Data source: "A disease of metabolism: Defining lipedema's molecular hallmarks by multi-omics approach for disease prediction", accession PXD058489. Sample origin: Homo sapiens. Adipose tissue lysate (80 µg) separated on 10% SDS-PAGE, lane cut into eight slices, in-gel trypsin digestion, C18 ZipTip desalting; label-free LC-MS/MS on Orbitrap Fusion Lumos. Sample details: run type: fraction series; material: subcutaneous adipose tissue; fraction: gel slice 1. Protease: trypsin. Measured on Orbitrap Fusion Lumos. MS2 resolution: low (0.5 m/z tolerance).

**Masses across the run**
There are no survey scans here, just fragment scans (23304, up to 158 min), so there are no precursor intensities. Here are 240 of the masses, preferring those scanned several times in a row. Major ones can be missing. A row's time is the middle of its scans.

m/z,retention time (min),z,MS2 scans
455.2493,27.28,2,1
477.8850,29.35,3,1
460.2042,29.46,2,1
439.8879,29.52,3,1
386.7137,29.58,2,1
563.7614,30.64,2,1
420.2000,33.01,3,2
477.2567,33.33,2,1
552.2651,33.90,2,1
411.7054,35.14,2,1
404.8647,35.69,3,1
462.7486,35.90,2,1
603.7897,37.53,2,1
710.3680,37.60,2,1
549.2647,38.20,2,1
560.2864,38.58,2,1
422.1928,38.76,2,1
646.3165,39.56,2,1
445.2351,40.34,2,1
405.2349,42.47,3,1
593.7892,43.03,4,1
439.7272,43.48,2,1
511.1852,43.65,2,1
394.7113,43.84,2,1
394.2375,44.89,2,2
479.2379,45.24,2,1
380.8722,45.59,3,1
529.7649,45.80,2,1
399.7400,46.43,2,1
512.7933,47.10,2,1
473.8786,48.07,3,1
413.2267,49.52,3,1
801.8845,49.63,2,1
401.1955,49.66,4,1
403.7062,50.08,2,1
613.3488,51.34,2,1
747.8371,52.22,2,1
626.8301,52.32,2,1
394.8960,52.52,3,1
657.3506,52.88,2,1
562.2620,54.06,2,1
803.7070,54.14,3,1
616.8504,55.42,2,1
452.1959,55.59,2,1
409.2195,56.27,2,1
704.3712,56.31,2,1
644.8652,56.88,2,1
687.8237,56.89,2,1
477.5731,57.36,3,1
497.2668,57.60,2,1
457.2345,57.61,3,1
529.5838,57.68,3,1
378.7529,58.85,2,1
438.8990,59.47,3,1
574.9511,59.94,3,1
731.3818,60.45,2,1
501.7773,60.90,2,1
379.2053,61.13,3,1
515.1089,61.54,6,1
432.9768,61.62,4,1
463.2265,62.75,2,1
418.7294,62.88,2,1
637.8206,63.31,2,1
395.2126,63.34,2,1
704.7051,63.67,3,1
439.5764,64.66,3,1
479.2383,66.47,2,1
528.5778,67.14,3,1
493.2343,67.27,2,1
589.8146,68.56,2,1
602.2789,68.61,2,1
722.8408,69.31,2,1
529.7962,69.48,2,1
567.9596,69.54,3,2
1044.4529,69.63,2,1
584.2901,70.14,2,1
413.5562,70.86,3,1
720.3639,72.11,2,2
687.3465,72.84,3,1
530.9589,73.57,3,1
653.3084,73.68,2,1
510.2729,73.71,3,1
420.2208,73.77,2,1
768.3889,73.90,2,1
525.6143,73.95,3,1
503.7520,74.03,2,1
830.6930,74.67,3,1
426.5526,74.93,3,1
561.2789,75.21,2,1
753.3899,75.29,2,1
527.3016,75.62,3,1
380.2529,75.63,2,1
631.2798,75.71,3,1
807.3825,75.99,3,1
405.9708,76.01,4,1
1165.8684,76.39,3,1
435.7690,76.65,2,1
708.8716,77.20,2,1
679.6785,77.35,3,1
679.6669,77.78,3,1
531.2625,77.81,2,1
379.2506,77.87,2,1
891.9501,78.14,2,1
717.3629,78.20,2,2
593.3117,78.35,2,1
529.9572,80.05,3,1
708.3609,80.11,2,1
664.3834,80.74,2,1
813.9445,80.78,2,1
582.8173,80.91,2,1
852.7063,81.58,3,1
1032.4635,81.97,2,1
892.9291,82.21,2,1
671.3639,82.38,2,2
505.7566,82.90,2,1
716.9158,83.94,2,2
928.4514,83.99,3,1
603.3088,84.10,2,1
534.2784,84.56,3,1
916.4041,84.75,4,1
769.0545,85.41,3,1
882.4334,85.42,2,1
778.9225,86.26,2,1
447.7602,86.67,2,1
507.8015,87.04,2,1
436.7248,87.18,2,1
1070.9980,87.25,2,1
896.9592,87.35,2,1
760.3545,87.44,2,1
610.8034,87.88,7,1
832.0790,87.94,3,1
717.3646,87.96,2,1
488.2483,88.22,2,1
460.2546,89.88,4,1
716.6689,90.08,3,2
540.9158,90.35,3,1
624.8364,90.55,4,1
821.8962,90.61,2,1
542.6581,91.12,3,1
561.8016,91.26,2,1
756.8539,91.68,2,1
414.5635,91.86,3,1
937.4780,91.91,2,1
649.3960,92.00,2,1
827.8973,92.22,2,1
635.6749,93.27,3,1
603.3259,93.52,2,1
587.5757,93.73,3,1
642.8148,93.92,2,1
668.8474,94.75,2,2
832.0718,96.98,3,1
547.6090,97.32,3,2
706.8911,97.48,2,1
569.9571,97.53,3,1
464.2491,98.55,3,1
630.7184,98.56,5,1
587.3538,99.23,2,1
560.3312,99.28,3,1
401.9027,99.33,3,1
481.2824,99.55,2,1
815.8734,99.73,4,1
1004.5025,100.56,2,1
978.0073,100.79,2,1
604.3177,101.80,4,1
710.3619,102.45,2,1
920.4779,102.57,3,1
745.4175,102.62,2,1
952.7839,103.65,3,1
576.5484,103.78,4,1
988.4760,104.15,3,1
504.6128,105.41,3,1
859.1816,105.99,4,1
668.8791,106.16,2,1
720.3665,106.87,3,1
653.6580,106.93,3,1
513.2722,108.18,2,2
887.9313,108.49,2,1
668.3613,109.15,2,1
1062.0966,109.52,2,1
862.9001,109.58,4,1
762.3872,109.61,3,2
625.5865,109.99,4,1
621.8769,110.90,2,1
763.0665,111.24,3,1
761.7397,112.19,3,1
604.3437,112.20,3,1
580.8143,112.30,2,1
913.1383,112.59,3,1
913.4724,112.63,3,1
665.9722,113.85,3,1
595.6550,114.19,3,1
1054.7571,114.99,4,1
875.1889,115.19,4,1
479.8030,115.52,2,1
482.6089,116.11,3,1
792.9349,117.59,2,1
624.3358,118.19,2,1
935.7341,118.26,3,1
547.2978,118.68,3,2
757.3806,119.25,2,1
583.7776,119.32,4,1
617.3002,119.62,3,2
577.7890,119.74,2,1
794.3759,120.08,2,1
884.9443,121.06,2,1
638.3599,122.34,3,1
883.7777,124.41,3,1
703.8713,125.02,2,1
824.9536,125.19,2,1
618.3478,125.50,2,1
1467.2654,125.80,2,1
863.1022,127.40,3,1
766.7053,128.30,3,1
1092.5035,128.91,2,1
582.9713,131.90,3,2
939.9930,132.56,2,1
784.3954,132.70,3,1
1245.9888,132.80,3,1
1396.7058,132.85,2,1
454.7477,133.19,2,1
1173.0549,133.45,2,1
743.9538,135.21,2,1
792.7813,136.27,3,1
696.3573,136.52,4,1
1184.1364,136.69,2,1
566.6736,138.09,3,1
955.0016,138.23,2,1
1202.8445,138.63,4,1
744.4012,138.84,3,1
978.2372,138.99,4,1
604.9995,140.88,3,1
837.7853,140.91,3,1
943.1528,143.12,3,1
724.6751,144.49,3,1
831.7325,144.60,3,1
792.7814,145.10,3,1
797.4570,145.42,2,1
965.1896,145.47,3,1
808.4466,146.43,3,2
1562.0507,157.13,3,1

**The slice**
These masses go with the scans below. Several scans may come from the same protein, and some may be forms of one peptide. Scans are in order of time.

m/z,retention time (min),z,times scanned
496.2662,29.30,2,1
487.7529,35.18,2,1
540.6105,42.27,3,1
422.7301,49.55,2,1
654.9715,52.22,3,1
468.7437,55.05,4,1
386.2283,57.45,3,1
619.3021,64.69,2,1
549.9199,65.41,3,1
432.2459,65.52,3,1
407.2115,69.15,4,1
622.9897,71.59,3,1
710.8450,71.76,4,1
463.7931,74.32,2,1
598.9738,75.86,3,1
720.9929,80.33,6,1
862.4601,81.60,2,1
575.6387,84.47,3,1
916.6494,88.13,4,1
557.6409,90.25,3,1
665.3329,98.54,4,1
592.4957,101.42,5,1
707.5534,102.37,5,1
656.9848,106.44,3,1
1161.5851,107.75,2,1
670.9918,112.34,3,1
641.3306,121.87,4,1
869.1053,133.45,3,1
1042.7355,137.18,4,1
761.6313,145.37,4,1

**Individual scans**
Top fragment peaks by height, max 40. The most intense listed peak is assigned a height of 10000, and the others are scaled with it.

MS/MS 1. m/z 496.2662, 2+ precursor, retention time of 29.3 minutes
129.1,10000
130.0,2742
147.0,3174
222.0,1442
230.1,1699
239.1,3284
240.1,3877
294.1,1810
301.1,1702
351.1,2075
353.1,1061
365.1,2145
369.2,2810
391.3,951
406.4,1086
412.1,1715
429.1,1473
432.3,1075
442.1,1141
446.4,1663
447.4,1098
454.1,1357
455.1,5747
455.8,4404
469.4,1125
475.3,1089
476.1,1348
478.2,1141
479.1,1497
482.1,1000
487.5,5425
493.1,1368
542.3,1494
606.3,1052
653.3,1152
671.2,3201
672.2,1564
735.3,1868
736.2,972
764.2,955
Assignments: y1 +K 147.0, y2 +M[Oxidation] 294.1, y3 +A 365.1, y4 +Q 493.1, y5 +I 606.3, y6 +E 735.3, y7(2+) +K 432.3, y4-17 476.1, b2-18 239.1, b2-17 240.1, b3-17 369.2, b4-17 482.1, precursor-18(2+) 487.5, y6+i 736.2
What it could be:
1) QKEIQAM[Oxidation]K (0.99)

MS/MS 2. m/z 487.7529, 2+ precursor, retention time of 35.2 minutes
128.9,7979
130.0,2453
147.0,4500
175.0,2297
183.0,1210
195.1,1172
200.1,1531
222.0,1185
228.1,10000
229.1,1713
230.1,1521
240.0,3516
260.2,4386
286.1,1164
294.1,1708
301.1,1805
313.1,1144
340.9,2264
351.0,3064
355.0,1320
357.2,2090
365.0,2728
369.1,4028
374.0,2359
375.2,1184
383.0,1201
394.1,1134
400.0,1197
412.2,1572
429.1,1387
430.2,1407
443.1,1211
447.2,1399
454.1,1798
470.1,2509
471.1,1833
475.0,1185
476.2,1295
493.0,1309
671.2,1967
Against scan 1, the neutral mass is about 17.03 Da lighter. Recurring here: scan 1's y1, y2, y3 and y4.
Assignments: y1 +K 147.0, y2 +M[Oxidation] 294.1, y3 +A 365.0, y4 +Q 493.0, b2 +[Gln->pyro-Glu]-QK 240.0, b3 +E 369.1, y4-17 476.2, b2-18 222.0, b3-18 351.0
What it could be:
1) [Gln->pyro-Glu]-QKEIQAM[Oxidation]K (0.99)

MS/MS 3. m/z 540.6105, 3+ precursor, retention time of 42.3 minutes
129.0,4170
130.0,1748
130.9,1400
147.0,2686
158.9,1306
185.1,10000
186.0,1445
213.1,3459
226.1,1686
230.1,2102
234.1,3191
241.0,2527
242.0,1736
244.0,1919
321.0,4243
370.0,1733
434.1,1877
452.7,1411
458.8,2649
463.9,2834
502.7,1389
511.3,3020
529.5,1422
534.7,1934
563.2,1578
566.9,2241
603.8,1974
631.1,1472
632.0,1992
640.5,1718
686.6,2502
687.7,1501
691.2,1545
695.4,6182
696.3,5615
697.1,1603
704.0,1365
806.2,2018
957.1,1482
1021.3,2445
Assignments: y1 +K 147.0, y2 +S 234.1, y3 +S 321.0, y4 +I 434.1, y5 +E 563.2, y6 +K 691.2, y7 +N[Deamidated] 806.2, y9 +SQ 1021.3, y9(2+) 511.3, y11(2+) +EE 640.5, y12(2+) +Q 704.0, b2 +VL 213.1, b9(2+) 529.5, y1-18 129.0, y8-18(2+) 458.8, y10-18(2+) 566.9, y12-18(2+) 695.4, a2 185.1, precursor-18(3+) 534.7
What it could be:
1) VLQEESQN[Deamidated]KEISSK (0.90)
2) VLQEESQ[Deamidated]NKEISSK (0.05)
The peaks do not settle the modification site.

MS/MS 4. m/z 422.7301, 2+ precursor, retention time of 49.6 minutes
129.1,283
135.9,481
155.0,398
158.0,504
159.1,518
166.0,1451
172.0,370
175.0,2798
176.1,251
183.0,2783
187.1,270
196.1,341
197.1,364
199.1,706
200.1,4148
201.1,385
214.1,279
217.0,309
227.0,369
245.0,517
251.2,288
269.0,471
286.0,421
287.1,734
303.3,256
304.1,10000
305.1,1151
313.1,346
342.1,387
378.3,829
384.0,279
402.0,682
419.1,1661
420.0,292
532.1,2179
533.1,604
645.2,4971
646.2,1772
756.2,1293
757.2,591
Assignments: y1 +R 175.0, y2 +E 304.1, y3 +D 419.1, y4 +I 532.1, y5 +L 645.2, b2 +AQ 200.1, b3 +L 313.1, y1-17 158.0, y2-18 286.0, y2-17 287.1, y3-17 402.0, y6-18(2+) 378.3, b2-17 183.0, a2 172.0, y3+i 420.0, y4+i 533.1, y5+i 646.2
What it could be:
1) AQLIDER (0.98)

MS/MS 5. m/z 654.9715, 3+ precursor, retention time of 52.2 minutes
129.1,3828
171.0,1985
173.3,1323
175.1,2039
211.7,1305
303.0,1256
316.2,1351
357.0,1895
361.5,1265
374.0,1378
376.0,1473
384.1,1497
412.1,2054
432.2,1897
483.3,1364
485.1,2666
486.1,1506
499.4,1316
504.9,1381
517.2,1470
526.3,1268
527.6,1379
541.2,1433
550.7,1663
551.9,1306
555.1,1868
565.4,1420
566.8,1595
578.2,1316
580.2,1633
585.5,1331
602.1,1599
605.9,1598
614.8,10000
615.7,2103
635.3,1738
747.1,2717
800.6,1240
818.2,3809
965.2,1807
Assignments: y1 +R 175.1, y4 +VAS 432.2, y7 +AED 747.1, y7(2+) 374.0, y8 +A 818.2, y9 +F 965.2, y9(2+) 483.3, y11(2+) +GH 580.2, b12-18(2+) 635.3
What it could be:
1) GNKM[Oxidation]VEEGHFAAEDVASR (0.90)

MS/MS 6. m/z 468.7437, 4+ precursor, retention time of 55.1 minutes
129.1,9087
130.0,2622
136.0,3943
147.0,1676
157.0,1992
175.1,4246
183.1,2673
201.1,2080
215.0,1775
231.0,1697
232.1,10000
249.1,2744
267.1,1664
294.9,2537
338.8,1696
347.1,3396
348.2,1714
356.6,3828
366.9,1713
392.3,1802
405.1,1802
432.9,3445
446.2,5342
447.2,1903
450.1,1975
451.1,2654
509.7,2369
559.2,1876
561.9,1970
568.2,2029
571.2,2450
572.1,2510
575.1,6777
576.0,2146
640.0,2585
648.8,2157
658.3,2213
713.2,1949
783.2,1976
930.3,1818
Assignments: y1 +R 175.1, y2 +G 232.1, y3 +D 347.1, y4 +V 446.2, y5 +E 575.1, y6(2+) +H 356.6, y7 +A 783.2, y7(2+) 392.3, y8 +F 930.3, y11(2+) +HQT 648.8, y11(3+) 432.9, y1-18 157.0, y2-17 215.0, b4-17 559.2, b5 or y12(2+) 713.2, imm(Y) 136.0, y4+i 447.2, y5+i 576.0
What it could be:
1) [Carbamyl]-KYLKHQTFAHEVDGR (0.50)
2) KYLK[Carbamyl]HQTFAHEVDGR (0.35)
The peaks do not settle the modification site.

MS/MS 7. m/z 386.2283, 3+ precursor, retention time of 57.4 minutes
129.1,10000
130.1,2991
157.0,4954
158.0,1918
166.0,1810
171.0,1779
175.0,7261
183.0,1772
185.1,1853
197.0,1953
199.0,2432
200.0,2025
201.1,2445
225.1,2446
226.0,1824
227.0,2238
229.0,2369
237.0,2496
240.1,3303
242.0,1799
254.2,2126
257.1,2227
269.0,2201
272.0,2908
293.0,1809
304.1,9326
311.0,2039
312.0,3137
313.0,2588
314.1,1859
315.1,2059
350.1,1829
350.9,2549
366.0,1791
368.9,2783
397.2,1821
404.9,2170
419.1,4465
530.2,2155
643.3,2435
Relative to scan 4, this peptide measures about 312.22 Da heavier. The peaks in common include that scan's y1, y2 and y3.
Assignments: y1 +R 175.0, y2 +E 304.1, y3 +D 419.1, b2 +AL 185.1
What it could be:
1) ALKAQLIDER (0.98)

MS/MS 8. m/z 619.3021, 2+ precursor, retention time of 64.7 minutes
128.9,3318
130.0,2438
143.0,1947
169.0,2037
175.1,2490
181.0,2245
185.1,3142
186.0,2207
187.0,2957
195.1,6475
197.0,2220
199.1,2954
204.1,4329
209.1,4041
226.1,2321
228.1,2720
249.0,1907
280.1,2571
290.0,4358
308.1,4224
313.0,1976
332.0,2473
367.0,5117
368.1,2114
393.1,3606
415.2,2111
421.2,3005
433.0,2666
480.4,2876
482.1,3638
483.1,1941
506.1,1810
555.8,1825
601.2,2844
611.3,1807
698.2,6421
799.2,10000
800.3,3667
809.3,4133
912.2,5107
Assignments: y2 +GK 204.1, y3 +Y 367.0, y4 +D 482.1, y6 +SE 698.2, y7 +T 799.2, y8 +L 912.2, y9(2+) +V 506.1, y1-18 128.9, y2-17 187.0, b2-18 209.1, b3-18 308.1, a2 199.1, y7+i 800.3
What it could be:
1) EPVLTSEDYGK (0.99)

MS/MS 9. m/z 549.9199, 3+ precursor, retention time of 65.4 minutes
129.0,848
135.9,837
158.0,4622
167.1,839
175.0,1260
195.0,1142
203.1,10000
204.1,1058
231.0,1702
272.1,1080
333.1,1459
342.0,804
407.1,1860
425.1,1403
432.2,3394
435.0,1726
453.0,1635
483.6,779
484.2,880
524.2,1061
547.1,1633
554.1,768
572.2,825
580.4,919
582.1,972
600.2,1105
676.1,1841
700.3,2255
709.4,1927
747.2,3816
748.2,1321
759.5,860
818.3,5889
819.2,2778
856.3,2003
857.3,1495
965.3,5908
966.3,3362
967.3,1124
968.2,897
Relative to scan 5, this peptide measures about 315.15 Da lighter. Shared peaks include scan 5's y1, y4, y7, y8, y9, y9(2+) and y11(2+).
Assignments: y1 +R 175.0, y3 +AS 333.1, y3(2+) 167.1, y4 +V 432.2, y5 +D 547.1, y6 +E 676.1, y7 +A 747.2, y8 +A 818.3, y9 +F 965.3, y9(2+) 483.6, y11(2+) +GH 580.4, y13(2+) +EE 709.4, b2 +MV 231.0, y1-17 158.0, y13-18(2+) 700.3, a2 203.1, b3-18 or b6(2+) 342.0, y7+i 748.2, y8+i 819.2, y9+i 966.3
What it could be:
1) MVEEGHFAAEDVASR (0.99)

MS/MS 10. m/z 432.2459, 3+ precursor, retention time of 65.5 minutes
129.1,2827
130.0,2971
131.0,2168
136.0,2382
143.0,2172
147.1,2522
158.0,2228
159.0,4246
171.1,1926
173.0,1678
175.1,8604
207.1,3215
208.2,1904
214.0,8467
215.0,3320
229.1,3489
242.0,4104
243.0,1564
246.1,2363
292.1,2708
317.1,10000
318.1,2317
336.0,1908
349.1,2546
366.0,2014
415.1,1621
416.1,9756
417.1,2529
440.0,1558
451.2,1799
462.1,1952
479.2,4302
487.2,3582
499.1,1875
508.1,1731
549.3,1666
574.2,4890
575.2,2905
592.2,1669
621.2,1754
Assignments: y1 +R 175.1, y2 +A 246.1, y3 +A 317.1, y3(2+) 159.0, y4 +V 416.1, y5 +A 487.2, y6 +S 574.2, b3 +[Carbamyl]-KHG 366.0, b4 +L 479.2, b5 +L 592.2, y1-17 158.0, b3-17 349.1, b4-17 462.1, a4 451.2, y4+i 417.1
What it could be:
1) [Carbamyl]-KHGLLESAVAAR (0.50)
2) K[Carbamyl]HGLLESAVAAR (0.35)
The peaks do not settle the modification site.

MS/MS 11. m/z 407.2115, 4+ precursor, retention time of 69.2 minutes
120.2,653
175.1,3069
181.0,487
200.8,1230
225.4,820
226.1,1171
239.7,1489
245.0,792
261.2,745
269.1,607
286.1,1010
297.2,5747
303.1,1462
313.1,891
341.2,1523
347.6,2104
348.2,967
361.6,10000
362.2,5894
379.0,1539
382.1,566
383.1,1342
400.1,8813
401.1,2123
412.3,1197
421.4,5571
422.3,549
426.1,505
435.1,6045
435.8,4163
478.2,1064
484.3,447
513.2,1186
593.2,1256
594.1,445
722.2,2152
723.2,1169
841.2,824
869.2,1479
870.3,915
Assignments: y1 +R 175.1, y2 +Q 303.1, y3 +P 400.1, y3(2+) 200.8, y4 +L 513.2, y6(2+) +PM[Oxidation] 379.0, b3 +RLA 341.2, b4 +H 478.2, b4(2+) 239.7, b5 +D 593.2, b5(2+) 297.2, b6 +E 722.2, b6(2+) 361.6, b7 +F 869.2, b7(2+) 435.1, y2-17 286.1, y3-18 382.1, y3-17 383.1, b7-18(2+) 426.1, a3 313.1, y3+i 401.1, b5+i 594.1, b6+i 723.2, b7+i 870.3
What it could be:
1) RLAHDEFPM[Oxidation]LPQR (0.99)

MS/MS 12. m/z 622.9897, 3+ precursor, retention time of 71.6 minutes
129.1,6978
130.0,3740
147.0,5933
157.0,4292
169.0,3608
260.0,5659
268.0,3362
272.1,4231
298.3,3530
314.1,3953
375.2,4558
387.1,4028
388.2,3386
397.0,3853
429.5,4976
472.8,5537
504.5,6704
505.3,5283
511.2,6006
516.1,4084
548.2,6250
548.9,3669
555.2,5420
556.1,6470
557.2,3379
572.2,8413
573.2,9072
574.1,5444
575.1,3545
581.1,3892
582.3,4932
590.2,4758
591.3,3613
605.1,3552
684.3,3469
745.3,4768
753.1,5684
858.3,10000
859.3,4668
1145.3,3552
Assignments: y1 +K 147.0, y3 +DI 375.2, y6 +QAK[Carbamyl] 745.3, y7 +I 858.3, y7(2+) 429.5, b3 +MQH 397.0, b4 +N 511.2, b6 +LE 753.1, y2 or b2 260.0, y7+i 859.3
What it could be:
1) MQHNLEQQIQAK[Carbamyl]DIK (0.40)

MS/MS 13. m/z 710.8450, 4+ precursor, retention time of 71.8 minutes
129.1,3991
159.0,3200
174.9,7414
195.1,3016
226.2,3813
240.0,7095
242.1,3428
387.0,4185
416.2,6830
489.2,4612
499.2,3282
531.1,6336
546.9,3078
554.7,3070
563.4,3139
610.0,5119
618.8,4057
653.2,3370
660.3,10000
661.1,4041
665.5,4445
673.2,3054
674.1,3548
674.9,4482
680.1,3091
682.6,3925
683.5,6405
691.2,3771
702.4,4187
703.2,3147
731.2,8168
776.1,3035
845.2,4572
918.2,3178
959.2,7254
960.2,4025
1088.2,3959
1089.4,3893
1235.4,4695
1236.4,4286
Assignments: y1 +R 174.9, y3 +LQ 416.2, y4 +D 531.1, y5 +E 660.3, y6 +A 731.2, y7 +N 845.2, y10 +FEN[Deamidated] 1236.4, b2(2+) +QK 129.1, b11 1235.4, b2-17 240.0, y10(2+) or b11(2+) 618.8, b12(2+) or y11(2+) 682.6
What it could be:
1) QKGTQLHEANQQLQFEN[Deamidated]NAEDLQR (0.35)
2) QKGTQLHEAN[Deamidated]QQLQFENNAEDLQR (0.30)
3) QKGTQLHEANQQLQFENN[Deamidated]AEDLQR (0.10)
4) QKGTQ[Deamidated]LHEANQQLQFENNAEDLQR (0.05)
The peaks do not settle the modification site.

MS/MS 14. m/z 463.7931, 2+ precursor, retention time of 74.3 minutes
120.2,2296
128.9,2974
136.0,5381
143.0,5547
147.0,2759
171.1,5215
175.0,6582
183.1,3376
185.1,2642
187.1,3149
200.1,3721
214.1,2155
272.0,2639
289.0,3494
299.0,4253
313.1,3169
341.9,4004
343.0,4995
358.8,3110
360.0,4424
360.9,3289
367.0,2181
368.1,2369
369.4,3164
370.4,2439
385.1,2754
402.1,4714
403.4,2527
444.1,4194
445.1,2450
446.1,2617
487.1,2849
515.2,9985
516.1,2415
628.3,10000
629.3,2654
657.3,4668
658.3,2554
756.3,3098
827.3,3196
Assignments: y1 +R 175.0, y3 +NL 402.1, y4 +I 515.2, y5 +L 628.3, y6 +Q 756.3, b2 +IG 171.1, b3 +Q 299.0, y3-17 385.1, a2 143.0, y4+i 516.1, y5+i 629.3
What it could be:
1) IGQLINLR (0.98)

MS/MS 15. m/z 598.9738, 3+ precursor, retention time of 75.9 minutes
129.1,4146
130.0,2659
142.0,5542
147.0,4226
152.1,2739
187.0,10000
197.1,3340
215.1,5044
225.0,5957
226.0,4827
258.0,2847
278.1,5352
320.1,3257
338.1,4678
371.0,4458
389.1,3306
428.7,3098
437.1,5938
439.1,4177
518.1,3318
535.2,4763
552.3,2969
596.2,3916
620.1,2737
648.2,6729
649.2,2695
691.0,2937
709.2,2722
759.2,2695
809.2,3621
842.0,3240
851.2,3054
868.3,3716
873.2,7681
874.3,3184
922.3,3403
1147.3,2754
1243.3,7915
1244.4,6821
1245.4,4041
Assignments: y1 +K 147.0, y2 +M 278.1, y4 +QE 535.2, y5 +I 648.2, y7 +PQ 873.2, y7(2+) 437.1, y11 1243.3, y12(2+) +H 691.0, b2 +LT 215.1, b5 +LSH 552.3, b8 +PSD 851.2, b9 +A 922.3, b11 +PQ 1147.3, b2-18 197.1, a2 187.0, b14(2+) or y6-17 759.2, y7+i 874.3, y11+i 1244.4
What it could be:
1) LTLSHPSDAPQIQEMK (0.99)

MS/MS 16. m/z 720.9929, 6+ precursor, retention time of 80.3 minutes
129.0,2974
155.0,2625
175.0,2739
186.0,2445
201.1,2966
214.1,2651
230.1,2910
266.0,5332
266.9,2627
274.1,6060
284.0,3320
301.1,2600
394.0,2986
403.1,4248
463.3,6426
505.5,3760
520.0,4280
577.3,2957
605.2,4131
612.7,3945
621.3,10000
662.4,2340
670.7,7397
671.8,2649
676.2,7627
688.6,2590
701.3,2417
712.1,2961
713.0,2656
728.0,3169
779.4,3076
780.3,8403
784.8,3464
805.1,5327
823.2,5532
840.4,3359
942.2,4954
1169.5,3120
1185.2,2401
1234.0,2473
Assignments: y1 +R 175.0, y2 +V 274.1, y3 +E 403.1, y5 +SD 605.2, y6 +A 676.2, y7 +E 805.1, y8 +H 942.2, y12(2+) 670.7, y14(2+) +DL 784.8, b2 +HQ 266.0, b3 +Q 394.0, b7(2+) 463.3, b8(2+) +I 520.0, b9(2+) +D 577.3, b19(2+) 1169.5, b19(3+) 780.3, b20(2+) +E 1234.0, b20(3+) 823.2, y11(2+) or b10(2+) 621.3
What it could be:
1) HQQHKHEIDSYDDRFQSADETGQDLVNANHEASDEVR (0.99)

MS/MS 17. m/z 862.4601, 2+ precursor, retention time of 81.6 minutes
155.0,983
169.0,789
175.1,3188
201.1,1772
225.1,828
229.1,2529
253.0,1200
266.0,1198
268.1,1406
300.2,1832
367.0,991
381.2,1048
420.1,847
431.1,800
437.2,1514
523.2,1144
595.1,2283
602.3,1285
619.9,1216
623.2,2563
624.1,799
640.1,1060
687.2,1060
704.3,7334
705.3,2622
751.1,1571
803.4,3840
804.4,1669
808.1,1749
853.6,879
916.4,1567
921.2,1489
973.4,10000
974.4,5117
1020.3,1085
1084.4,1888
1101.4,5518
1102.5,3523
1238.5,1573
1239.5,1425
Assignments: y1 +R 175.1, y3 +YV 437.2, y6 +PAV 704.3, y7 +V 803.4, y8 +I 916.4, y9 +G 973.4, y10 +Q 1101.4, y11 +H 1238.5, y11(2+) 619.9, b2 +VE 229.1, b3 +A 300.2, b6 +ADH 623.2, b7 +Q 751.1, b8 +G 808.1, b9 +I 921.2, b10 +V 1020.3, y3-17 420.1, y6-17 687.2, y10-17 1084.4, a2 201.1, a6 595.1, precursor-18(2+) 853.6, b6+i 624.1, y6+i 705.3, y7+i 804.4, y9+i 974.4, y10+i 1102.5, y11+i 1239.5
What it could be:
1) VEAADHQGIVPAVYVR (0.99)

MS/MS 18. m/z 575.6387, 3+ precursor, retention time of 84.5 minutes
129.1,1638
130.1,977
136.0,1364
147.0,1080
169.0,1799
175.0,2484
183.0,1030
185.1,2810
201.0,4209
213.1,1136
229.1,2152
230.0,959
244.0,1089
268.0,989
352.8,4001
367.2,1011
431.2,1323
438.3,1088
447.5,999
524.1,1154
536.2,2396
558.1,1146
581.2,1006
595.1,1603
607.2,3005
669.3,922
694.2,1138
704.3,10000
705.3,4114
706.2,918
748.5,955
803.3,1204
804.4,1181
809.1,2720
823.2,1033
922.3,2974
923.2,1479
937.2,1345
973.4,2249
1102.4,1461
Against scan 17, this peptide measures about 0.99 Da heavier. Recurring here: scan 17's b2, y1, y6, y7 and y9.
Assignments: y1 +R 175.0, y4 +VYV 536.2, y5 +A 607.2, y6 +P 704.3, y6(2+) 352.8, y7 +V 803.3, y9 +GI 973.4, y10 +Q[Deamidated] 1102.4, b2 +VE 229.1, b8 809.1, b9 +I 922.3, a2 201.0, b12(2+) or a6 595.1, imm(Y) 136.0, y6+i 705.3, b9+i 923.2
What it could be:
1) VEAADHQ[Deamidated]GIVPAVYVR (0.90)

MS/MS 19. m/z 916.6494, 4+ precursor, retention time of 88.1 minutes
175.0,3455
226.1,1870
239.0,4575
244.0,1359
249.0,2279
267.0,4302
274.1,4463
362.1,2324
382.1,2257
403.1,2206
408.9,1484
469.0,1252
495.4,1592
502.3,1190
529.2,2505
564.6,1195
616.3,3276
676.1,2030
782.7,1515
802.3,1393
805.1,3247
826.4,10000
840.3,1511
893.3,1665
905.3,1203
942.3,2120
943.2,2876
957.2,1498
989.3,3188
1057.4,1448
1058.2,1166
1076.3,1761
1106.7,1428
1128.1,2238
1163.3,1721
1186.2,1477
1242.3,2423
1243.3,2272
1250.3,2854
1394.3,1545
Against scan 16, the neutral mass is about 657.35 Da lighter. Recurring here: that scan's y1, y2, y3, y6, y7 and y8.
Assignments: y1 +R 175.0, y2 +V 274.1, y3 +E 403.1, y6 +ASD 676.1, y7 +E 805.1, y8 +H 942.3, y9 +N[Deamidated] 1057.4, y9(2+) 529.2, y10 +A 1128.1, y10(2+) 564.6, y11 +N 1242.3, b2 +HE 267.0, b13(2+) 782.7, b2-18 249.0, b3-18 362.1, b8-18 957.2, a2 239.0, a10 1250.3, y11+i 1243.3
What it could be:
1) HEIDSYDDRFQSADETGQDLVNAN[Deamidated]HEASDEVR (0.80)
2) HEIDSYDDRFQSADETGQDLVN[Deamidated]ANHEASDEVR (0.05)
The peaks do not settle the modification site.

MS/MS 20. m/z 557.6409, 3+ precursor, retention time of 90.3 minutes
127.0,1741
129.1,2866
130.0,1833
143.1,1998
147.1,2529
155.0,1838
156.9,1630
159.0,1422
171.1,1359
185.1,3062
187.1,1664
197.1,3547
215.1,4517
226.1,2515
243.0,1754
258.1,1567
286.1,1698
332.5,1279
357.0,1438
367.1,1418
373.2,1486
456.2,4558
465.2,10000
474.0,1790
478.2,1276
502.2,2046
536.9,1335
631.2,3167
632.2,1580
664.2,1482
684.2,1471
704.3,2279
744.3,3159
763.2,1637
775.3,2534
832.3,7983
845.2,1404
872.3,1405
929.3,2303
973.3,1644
Assignments: y1 +K 147.1, y4 +NIQ 502.2, y5 +E 631.2, y6 +L 744.3, y7 +Q 872.3, y8 +T 973.3, b2 +[Carbamyl]-EL 286.1, b3 +A 357.0, b4 +V 456.2, b13(2+) 763.2, y8-18(2+) 478.2, a2 or y2-17 258.1, y5+i 632.2
What it could be:
1) [Carbamyl]-ELAVNKTQLENIQK (0.90)

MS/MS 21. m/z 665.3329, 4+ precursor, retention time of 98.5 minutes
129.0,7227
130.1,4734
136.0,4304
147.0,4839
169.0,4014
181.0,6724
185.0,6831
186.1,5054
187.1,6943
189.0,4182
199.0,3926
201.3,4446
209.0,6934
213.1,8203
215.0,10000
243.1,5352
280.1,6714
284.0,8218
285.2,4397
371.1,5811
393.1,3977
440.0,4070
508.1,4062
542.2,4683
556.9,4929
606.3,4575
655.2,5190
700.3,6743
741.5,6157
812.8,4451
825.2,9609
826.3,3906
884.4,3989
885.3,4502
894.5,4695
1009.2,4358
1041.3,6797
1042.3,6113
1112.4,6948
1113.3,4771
Assignments: y1 +K 147.0, y2 +H 284.0, y3 +S 371.1, y4 +H 508.1, y5 +F 655.2, y7 +GL 825.2, y9 +SE 1041.3, y10 +A 1112.4, y15(2+) 812.8, y15(3+) 542.2, y16(2+) +Y 894.5, b2-18 209.0, a2 199.0, imm(Y) 136.0, y7+i 826.3, y10+i 1113.3
What it could be:
1) EPVLTSEDYGKDLVASEGLFHSHK (0.90)

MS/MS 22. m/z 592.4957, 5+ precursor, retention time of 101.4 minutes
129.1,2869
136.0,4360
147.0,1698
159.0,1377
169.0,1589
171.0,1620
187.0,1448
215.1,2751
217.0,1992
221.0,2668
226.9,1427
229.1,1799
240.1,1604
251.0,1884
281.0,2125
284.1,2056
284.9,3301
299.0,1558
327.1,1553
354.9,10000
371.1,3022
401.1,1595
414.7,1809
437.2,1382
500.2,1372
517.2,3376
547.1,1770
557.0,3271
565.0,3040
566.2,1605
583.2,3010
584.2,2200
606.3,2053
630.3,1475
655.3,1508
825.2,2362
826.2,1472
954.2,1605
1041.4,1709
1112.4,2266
Assignments: y1 +K 147.0, y2 +H 284.1, y3 +S 371.1, y5 +FH 655.3, y9 1041.4, y10 +A 1112.4, y11(2+) +V 606.3, b5 583.2, b10(2+) 565.0, b2-18 240.1, y10(2+) or y15(3+) 557.0, imm(Y) 136.0
What it could be:
1) EKEPVLTSEDYGK[Carbamyl]DLVASEGLFHSHK (0.45)
2) EK[Carbamyl]EPVLTSEDYGKDLVASEGLFHSHK (0.20)
3) [Carbamyl]-EKEPVLTSEDYGKDLVASEGLFHSHK (0.10)
The peaks do not settle the modification site.

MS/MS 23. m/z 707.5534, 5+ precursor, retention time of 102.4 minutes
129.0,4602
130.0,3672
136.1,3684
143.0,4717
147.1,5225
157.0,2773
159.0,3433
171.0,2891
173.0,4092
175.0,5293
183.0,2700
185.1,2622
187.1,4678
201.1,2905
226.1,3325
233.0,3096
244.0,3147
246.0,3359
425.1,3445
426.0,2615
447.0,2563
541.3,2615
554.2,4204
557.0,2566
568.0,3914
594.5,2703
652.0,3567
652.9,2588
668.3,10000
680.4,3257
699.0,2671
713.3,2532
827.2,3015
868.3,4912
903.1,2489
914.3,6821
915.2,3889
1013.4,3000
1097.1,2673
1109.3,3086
Assignments: y1 +R 175.0, y3 +HI 425.1, y4 +E 554.2, y6 +SW 827.2, y7 +S 914.3, y8 +V 1013.4, b2 +[Carbamyl]-AE 244.0, b24(3+) 903.1, y1-18 157.0, imm(W) 159.0, y7+i 915.2
What it could be:
1) [Carbamyl]-AEKLTLSHPSDAPQIQEM[Oxidation]KEDLVSSWEHIR (0.20)
2) AEK[Carbamyl]LTLSHPSDAPQIQEM[Oxidation]KEDLVSSWEHIR (0.10)
The peaks do not settle the modification site.

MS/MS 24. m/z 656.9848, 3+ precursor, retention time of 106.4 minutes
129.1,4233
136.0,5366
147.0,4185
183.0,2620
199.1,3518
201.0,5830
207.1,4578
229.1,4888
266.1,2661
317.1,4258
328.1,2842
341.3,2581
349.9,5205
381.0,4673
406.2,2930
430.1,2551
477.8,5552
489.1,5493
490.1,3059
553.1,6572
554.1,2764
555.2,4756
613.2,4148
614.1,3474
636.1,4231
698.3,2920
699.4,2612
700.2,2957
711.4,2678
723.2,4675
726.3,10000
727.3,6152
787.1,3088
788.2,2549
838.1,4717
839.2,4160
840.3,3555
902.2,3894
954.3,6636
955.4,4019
Assignments: y1 +K 147.0, y3 +SM[Oxidation] 381.0, y5 +GD 553.1, y6 +F 700.2, y7 +S 787.1, y8 +N[Deamidated] 902.2, b2 +KH 266.1, b5 +EAF 613.2, b6 +L 726.3, b8 +LD 954.3, b8(2+) 477.8, b15(2+) 838.1, a6 698.3, y5+i 554.1, b6+i 727.3, b8+i 955.4
What it could be:
1) KHEAFLLDLN[Deamidated]SFGDSM[Oxidation]K (0.95)

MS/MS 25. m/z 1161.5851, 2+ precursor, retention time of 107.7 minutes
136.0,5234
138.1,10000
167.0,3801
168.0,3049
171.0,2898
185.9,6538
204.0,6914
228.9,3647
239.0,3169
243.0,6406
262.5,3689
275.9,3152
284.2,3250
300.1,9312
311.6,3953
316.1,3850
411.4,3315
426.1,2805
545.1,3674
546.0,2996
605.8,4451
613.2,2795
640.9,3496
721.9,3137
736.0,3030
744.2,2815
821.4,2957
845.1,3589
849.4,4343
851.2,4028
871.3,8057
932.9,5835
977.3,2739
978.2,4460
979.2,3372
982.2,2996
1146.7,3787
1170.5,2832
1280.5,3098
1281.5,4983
Assignments: y2 +EK 275.9, b2 +LE 243.0, b3 +G 300.1, b8 849.4, b9 +E 978.2, b11 +PA 1146.7, a6 613.2, y7 or a8 821.4, b9+i 979.2
What it could be:
1) LEGELVAHEPAIQNVLDM[Oxidation]AEK (0.90)

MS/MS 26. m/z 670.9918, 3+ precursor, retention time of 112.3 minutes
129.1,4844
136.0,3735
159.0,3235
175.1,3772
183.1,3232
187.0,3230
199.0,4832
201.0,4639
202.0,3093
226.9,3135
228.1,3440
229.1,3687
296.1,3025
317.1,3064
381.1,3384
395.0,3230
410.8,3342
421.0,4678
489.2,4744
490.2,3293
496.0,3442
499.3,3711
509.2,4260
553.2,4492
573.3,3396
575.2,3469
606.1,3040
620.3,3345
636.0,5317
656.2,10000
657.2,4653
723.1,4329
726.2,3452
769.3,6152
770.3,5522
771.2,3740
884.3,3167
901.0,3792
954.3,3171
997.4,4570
Compared with scan 24, the neutral mass is about 42.02 Da heavier. Shared peaks include scan 24's y3 and y5. Moved by the same mass, divided by the ion's charge: scan 24's b8(2+) to 499.3.
Assignments: y3 +SM[Oxidation]K 381.1, y4 +D 496.0, y5 +G 553.2, b4 509.2, b6 +FL 769.3, b8 +LD 997.4, b8(2+) 499.3, b5 or b11(2+) 656.2
What it could be:
1) K[Carbamyl]HEAFLLDLNSFGDSM[Oxidation]K (0.85)

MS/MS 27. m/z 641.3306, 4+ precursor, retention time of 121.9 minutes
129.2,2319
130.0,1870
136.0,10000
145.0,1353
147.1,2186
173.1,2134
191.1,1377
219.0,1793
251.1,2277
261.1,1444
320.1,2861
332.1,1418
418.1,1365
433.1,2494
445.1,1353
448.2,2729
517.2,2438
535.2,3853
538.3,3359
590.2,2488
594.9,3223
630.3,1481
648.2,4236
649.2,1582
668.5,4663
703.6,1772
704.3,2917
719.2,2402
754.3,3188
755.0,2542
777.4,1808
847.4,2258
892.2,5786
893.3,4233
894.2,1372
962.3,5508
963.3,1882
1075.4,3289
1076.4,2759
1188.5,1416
Assignments: y1 +K 147.1, y5 590.2, y6 +E 719.2, y7 +K 847.4, y8 +D 962.3, y9 +I 1075.4, y9(2+) 538.3, y10 +L 1188.5, y10(2+) 594.9, y11(2+) +F 668.5, y12(2+) +A 704.3, y13(2+) +T 754.3, b4 448.2, b5 +S 535.2, b6 +L 648.2, b7 +E 777.4, b8 +D 892.2, b3-17 332.1, b5-18 517.2, b6-18 630.3, imm(Y) 136.0, b6+i 649.2, b8+i 893.3, y8+i 963.3, y9+i 1076.4
What it could be:
1) KGYVSLEDYTAFLIDKESENIK (0.99)

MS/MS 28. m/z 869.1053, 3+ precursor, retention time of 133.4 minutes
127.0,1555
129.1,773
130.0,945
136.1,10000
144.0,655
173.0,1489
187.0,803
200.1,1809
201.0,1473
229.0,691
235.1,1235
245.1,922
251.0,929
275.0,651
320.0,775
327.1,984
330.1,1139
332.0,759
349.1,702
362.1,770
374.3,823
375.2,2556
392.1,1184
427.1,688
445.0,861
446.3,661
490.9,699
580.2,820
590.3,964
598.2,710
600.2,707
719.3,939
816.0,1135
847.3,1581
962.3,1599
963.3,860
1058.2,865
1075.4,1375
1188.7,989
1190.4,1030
Assignments: y3 +NIK 374.3, y5 +SE 590.3, y6 +E 719.3, y7 +K 847.3, y8 +D 962.3, y9 +I 1075.4, y10 +L 1188.7, y18(2+) 1058.2, b2 +[Carbamyl]-KG 229.0, b3 +Y 392.1, b10(2+) 600.2, y1-18 129.1, y1-17 130.0, b3-17 375.2, a1 144.0, imm(Y) 136.1, y8+i 963.3
What it could be:
1) [Carbamyl]-KGYVSLEDYTAFLIDKESENIK (0.50)
2) K[Carbamyl]GYVSLEDYTAFLIDKESENIK (0.35)
The peaks do not settle the modification site.

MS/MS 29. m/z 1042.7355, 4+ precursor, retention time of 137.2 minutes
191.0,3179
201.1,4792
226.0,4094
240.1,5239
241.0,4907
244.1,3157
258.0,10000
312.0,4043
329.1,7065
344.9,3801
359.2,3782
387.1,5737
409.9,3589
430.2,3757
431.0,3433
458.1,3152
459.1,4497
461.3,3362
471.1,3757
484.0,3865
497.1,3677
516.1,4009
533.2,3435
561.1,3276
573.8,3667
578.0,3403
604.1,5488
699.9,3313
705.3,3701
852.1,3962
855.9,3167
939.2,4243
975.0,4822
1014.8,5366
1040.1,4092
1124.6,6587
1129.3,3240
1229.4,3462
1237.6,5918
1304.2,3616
Assignments: y4 533.2, y5 +A 604.1, y6 +T 705.3, y7 +F 852.1, y23(2+) 1304.2, y26(3+) +N[Deamidated]SL 975.0, b2 +QE 258.0, b3 +A 329.1
What it could be:
1) QEAFLENEDLGN[Deamidated]SLGSAEALLQKHEDFEEAFTAQEEK (0.40)
2) QEAFLEN[Deamidated]EDLGNSLGSAEALLQKHEDFEEAFTAQEEK (0.35)
The peaks do not settle the modification site.

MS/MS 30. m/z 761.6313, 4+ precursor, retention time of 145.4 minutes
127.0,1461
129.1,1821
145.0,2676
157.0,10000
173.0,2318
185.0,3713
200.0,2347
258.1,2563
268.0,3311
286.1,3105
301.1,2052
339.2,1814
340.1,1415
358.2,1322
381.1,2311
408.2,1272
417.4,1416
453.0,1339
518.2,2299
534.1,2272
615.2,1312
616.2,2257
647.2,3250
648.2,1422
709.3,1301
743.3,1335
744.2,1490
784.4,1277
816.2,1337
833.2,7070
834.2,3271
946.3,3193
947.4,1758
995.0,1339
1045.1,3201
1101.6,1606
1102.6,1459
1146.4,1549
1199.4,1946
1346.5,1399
Assignments: nothing assigned
What it could be: no peptide assigned

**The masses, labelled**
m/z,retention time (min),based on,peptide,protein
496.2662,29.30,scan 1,QKEIQAM[Oxidation]K,SPTA1
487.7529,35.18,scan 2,[Gln->pyro-Glu]-QKEIQAM[Oxidation]K,SPTA1
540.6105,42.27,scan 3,VLQEESQN[Deamidated]KEISSK (site uncertain),SPTA1
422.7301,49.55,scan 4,AQLIDER,SPTA1 (or a close relative)
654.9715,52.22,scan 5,GNKM[Oxidation]VEEGHFAAEDVASR,SPTA1
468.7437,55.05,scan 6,[Carbamyl]-KYLKHQTFAHEVDGR (site uncertain),SPTA1
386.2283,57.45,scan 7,ALKAQLIDER,SPTA1
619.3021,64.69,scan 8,EPVLTSEDYGK,SPTA1
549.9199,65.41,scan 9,MVEEGHFAAEDVASR,SPTA1
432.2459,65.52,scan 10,[Carbamyl]-KHGLLESAVAAR (site uncertain),SPTA1
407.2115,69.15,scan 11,RLAHDEFPM[Oxidation]LPQR,SPTA1
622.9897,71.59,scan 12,MQHNLEQQIQAK[Carbamyl]DIK (only a guess),"SPTA1, if the peptide is right"
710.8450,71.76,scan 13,QKGTQLHEANQQLQFEN[Deamidated]NAEDLQR (site uncertain),SPTA1
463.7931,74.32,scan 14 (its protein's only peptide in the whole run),IGQLINLR,LRR1 (rests on one peptide)
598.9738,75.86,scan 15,LTLSHPSDAPQIQEMK,SPTA1
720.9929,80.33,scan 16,HQQHKHEIDSYDDRFQSADETGQDLVNANHEASDEVR,SPTA1
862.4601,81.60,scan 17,VEAADHQGIVPAVYVR,SPTA1
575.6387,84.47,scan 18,VEAADHQ[Deamidated]GIVPAVYVR,SPTA1
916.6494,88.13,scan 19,HEIDSYDDRFQSADETGQDLVNAN[Deamidated]HEASDEVR (site uncertain),SPTA1
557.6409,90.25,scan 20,[Carbamyl]-ELAVNKTQLENIQK,SPTA1
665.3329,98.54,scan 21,EPVLTSEDYGKDLVASEGLFHSHK,SPTA1
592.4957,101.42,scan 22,EKEPVLTSEDYGK[Carbamyl]DLVASEGLFHSHK (only a guess),"SPTA1, if the peptide is right"
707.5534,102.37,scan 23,[Carbamyl]-AEKLTLSHPSDAPQIQEM[Oxidation]KEDLVSSWEHIR (only a guess),"SPTA1, if the peptide is right"
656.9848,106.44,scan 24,KHEAFLLDLN[Deamidated]SFGDSM[Oxidation]K,SPTA1
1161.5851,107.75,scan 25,LEGELVAHEPAIQNVLDM[Oxidation]AEK,SPTA1
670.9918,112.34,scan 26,K[Carbamyl]HEAFLLDLNSFGDSM[Oxidation]K,SPTA1
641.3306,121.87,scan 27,KGYVSLEDYTAFLIDKESENIK,SPTA1
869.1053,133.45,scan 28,[Carbamyl]-KGYVSLEDYTAFLIDKESENIK (site uncertain),SPTA1
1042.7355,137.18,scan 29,QEAFLENEDLGN[Deamidated]SLGSAEALLQKHEDFEEAFTAQEEK (only a guess),"SPTA1, if the peptide is right"
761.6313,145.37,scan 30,unknown,-

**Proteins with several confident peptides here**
- Scans 1, 2, 3, 4, 5, 6, 7, 8, 9, 10, 11, 13, 15, 16, 17, 18, 19, 20, 21, 24, 25, 26, 27 and 28: 20 peptides of Spectrin alpha chain, erythrocytic 1 (SPTA1, P02549). These scans cover residues 284-307, 330-345, 412-448, 629-642, 678-701, 728-739, 856-873, 940-956, 1017-1045, 1484-1493, 1537-1551, 1758-1778, 1889-1902, 2203-2210 and 2331-2352 of its 2419 residues. 1 of the peptides could also come from a close relative. Scans 12, 22, 23 and 29 may belong here too.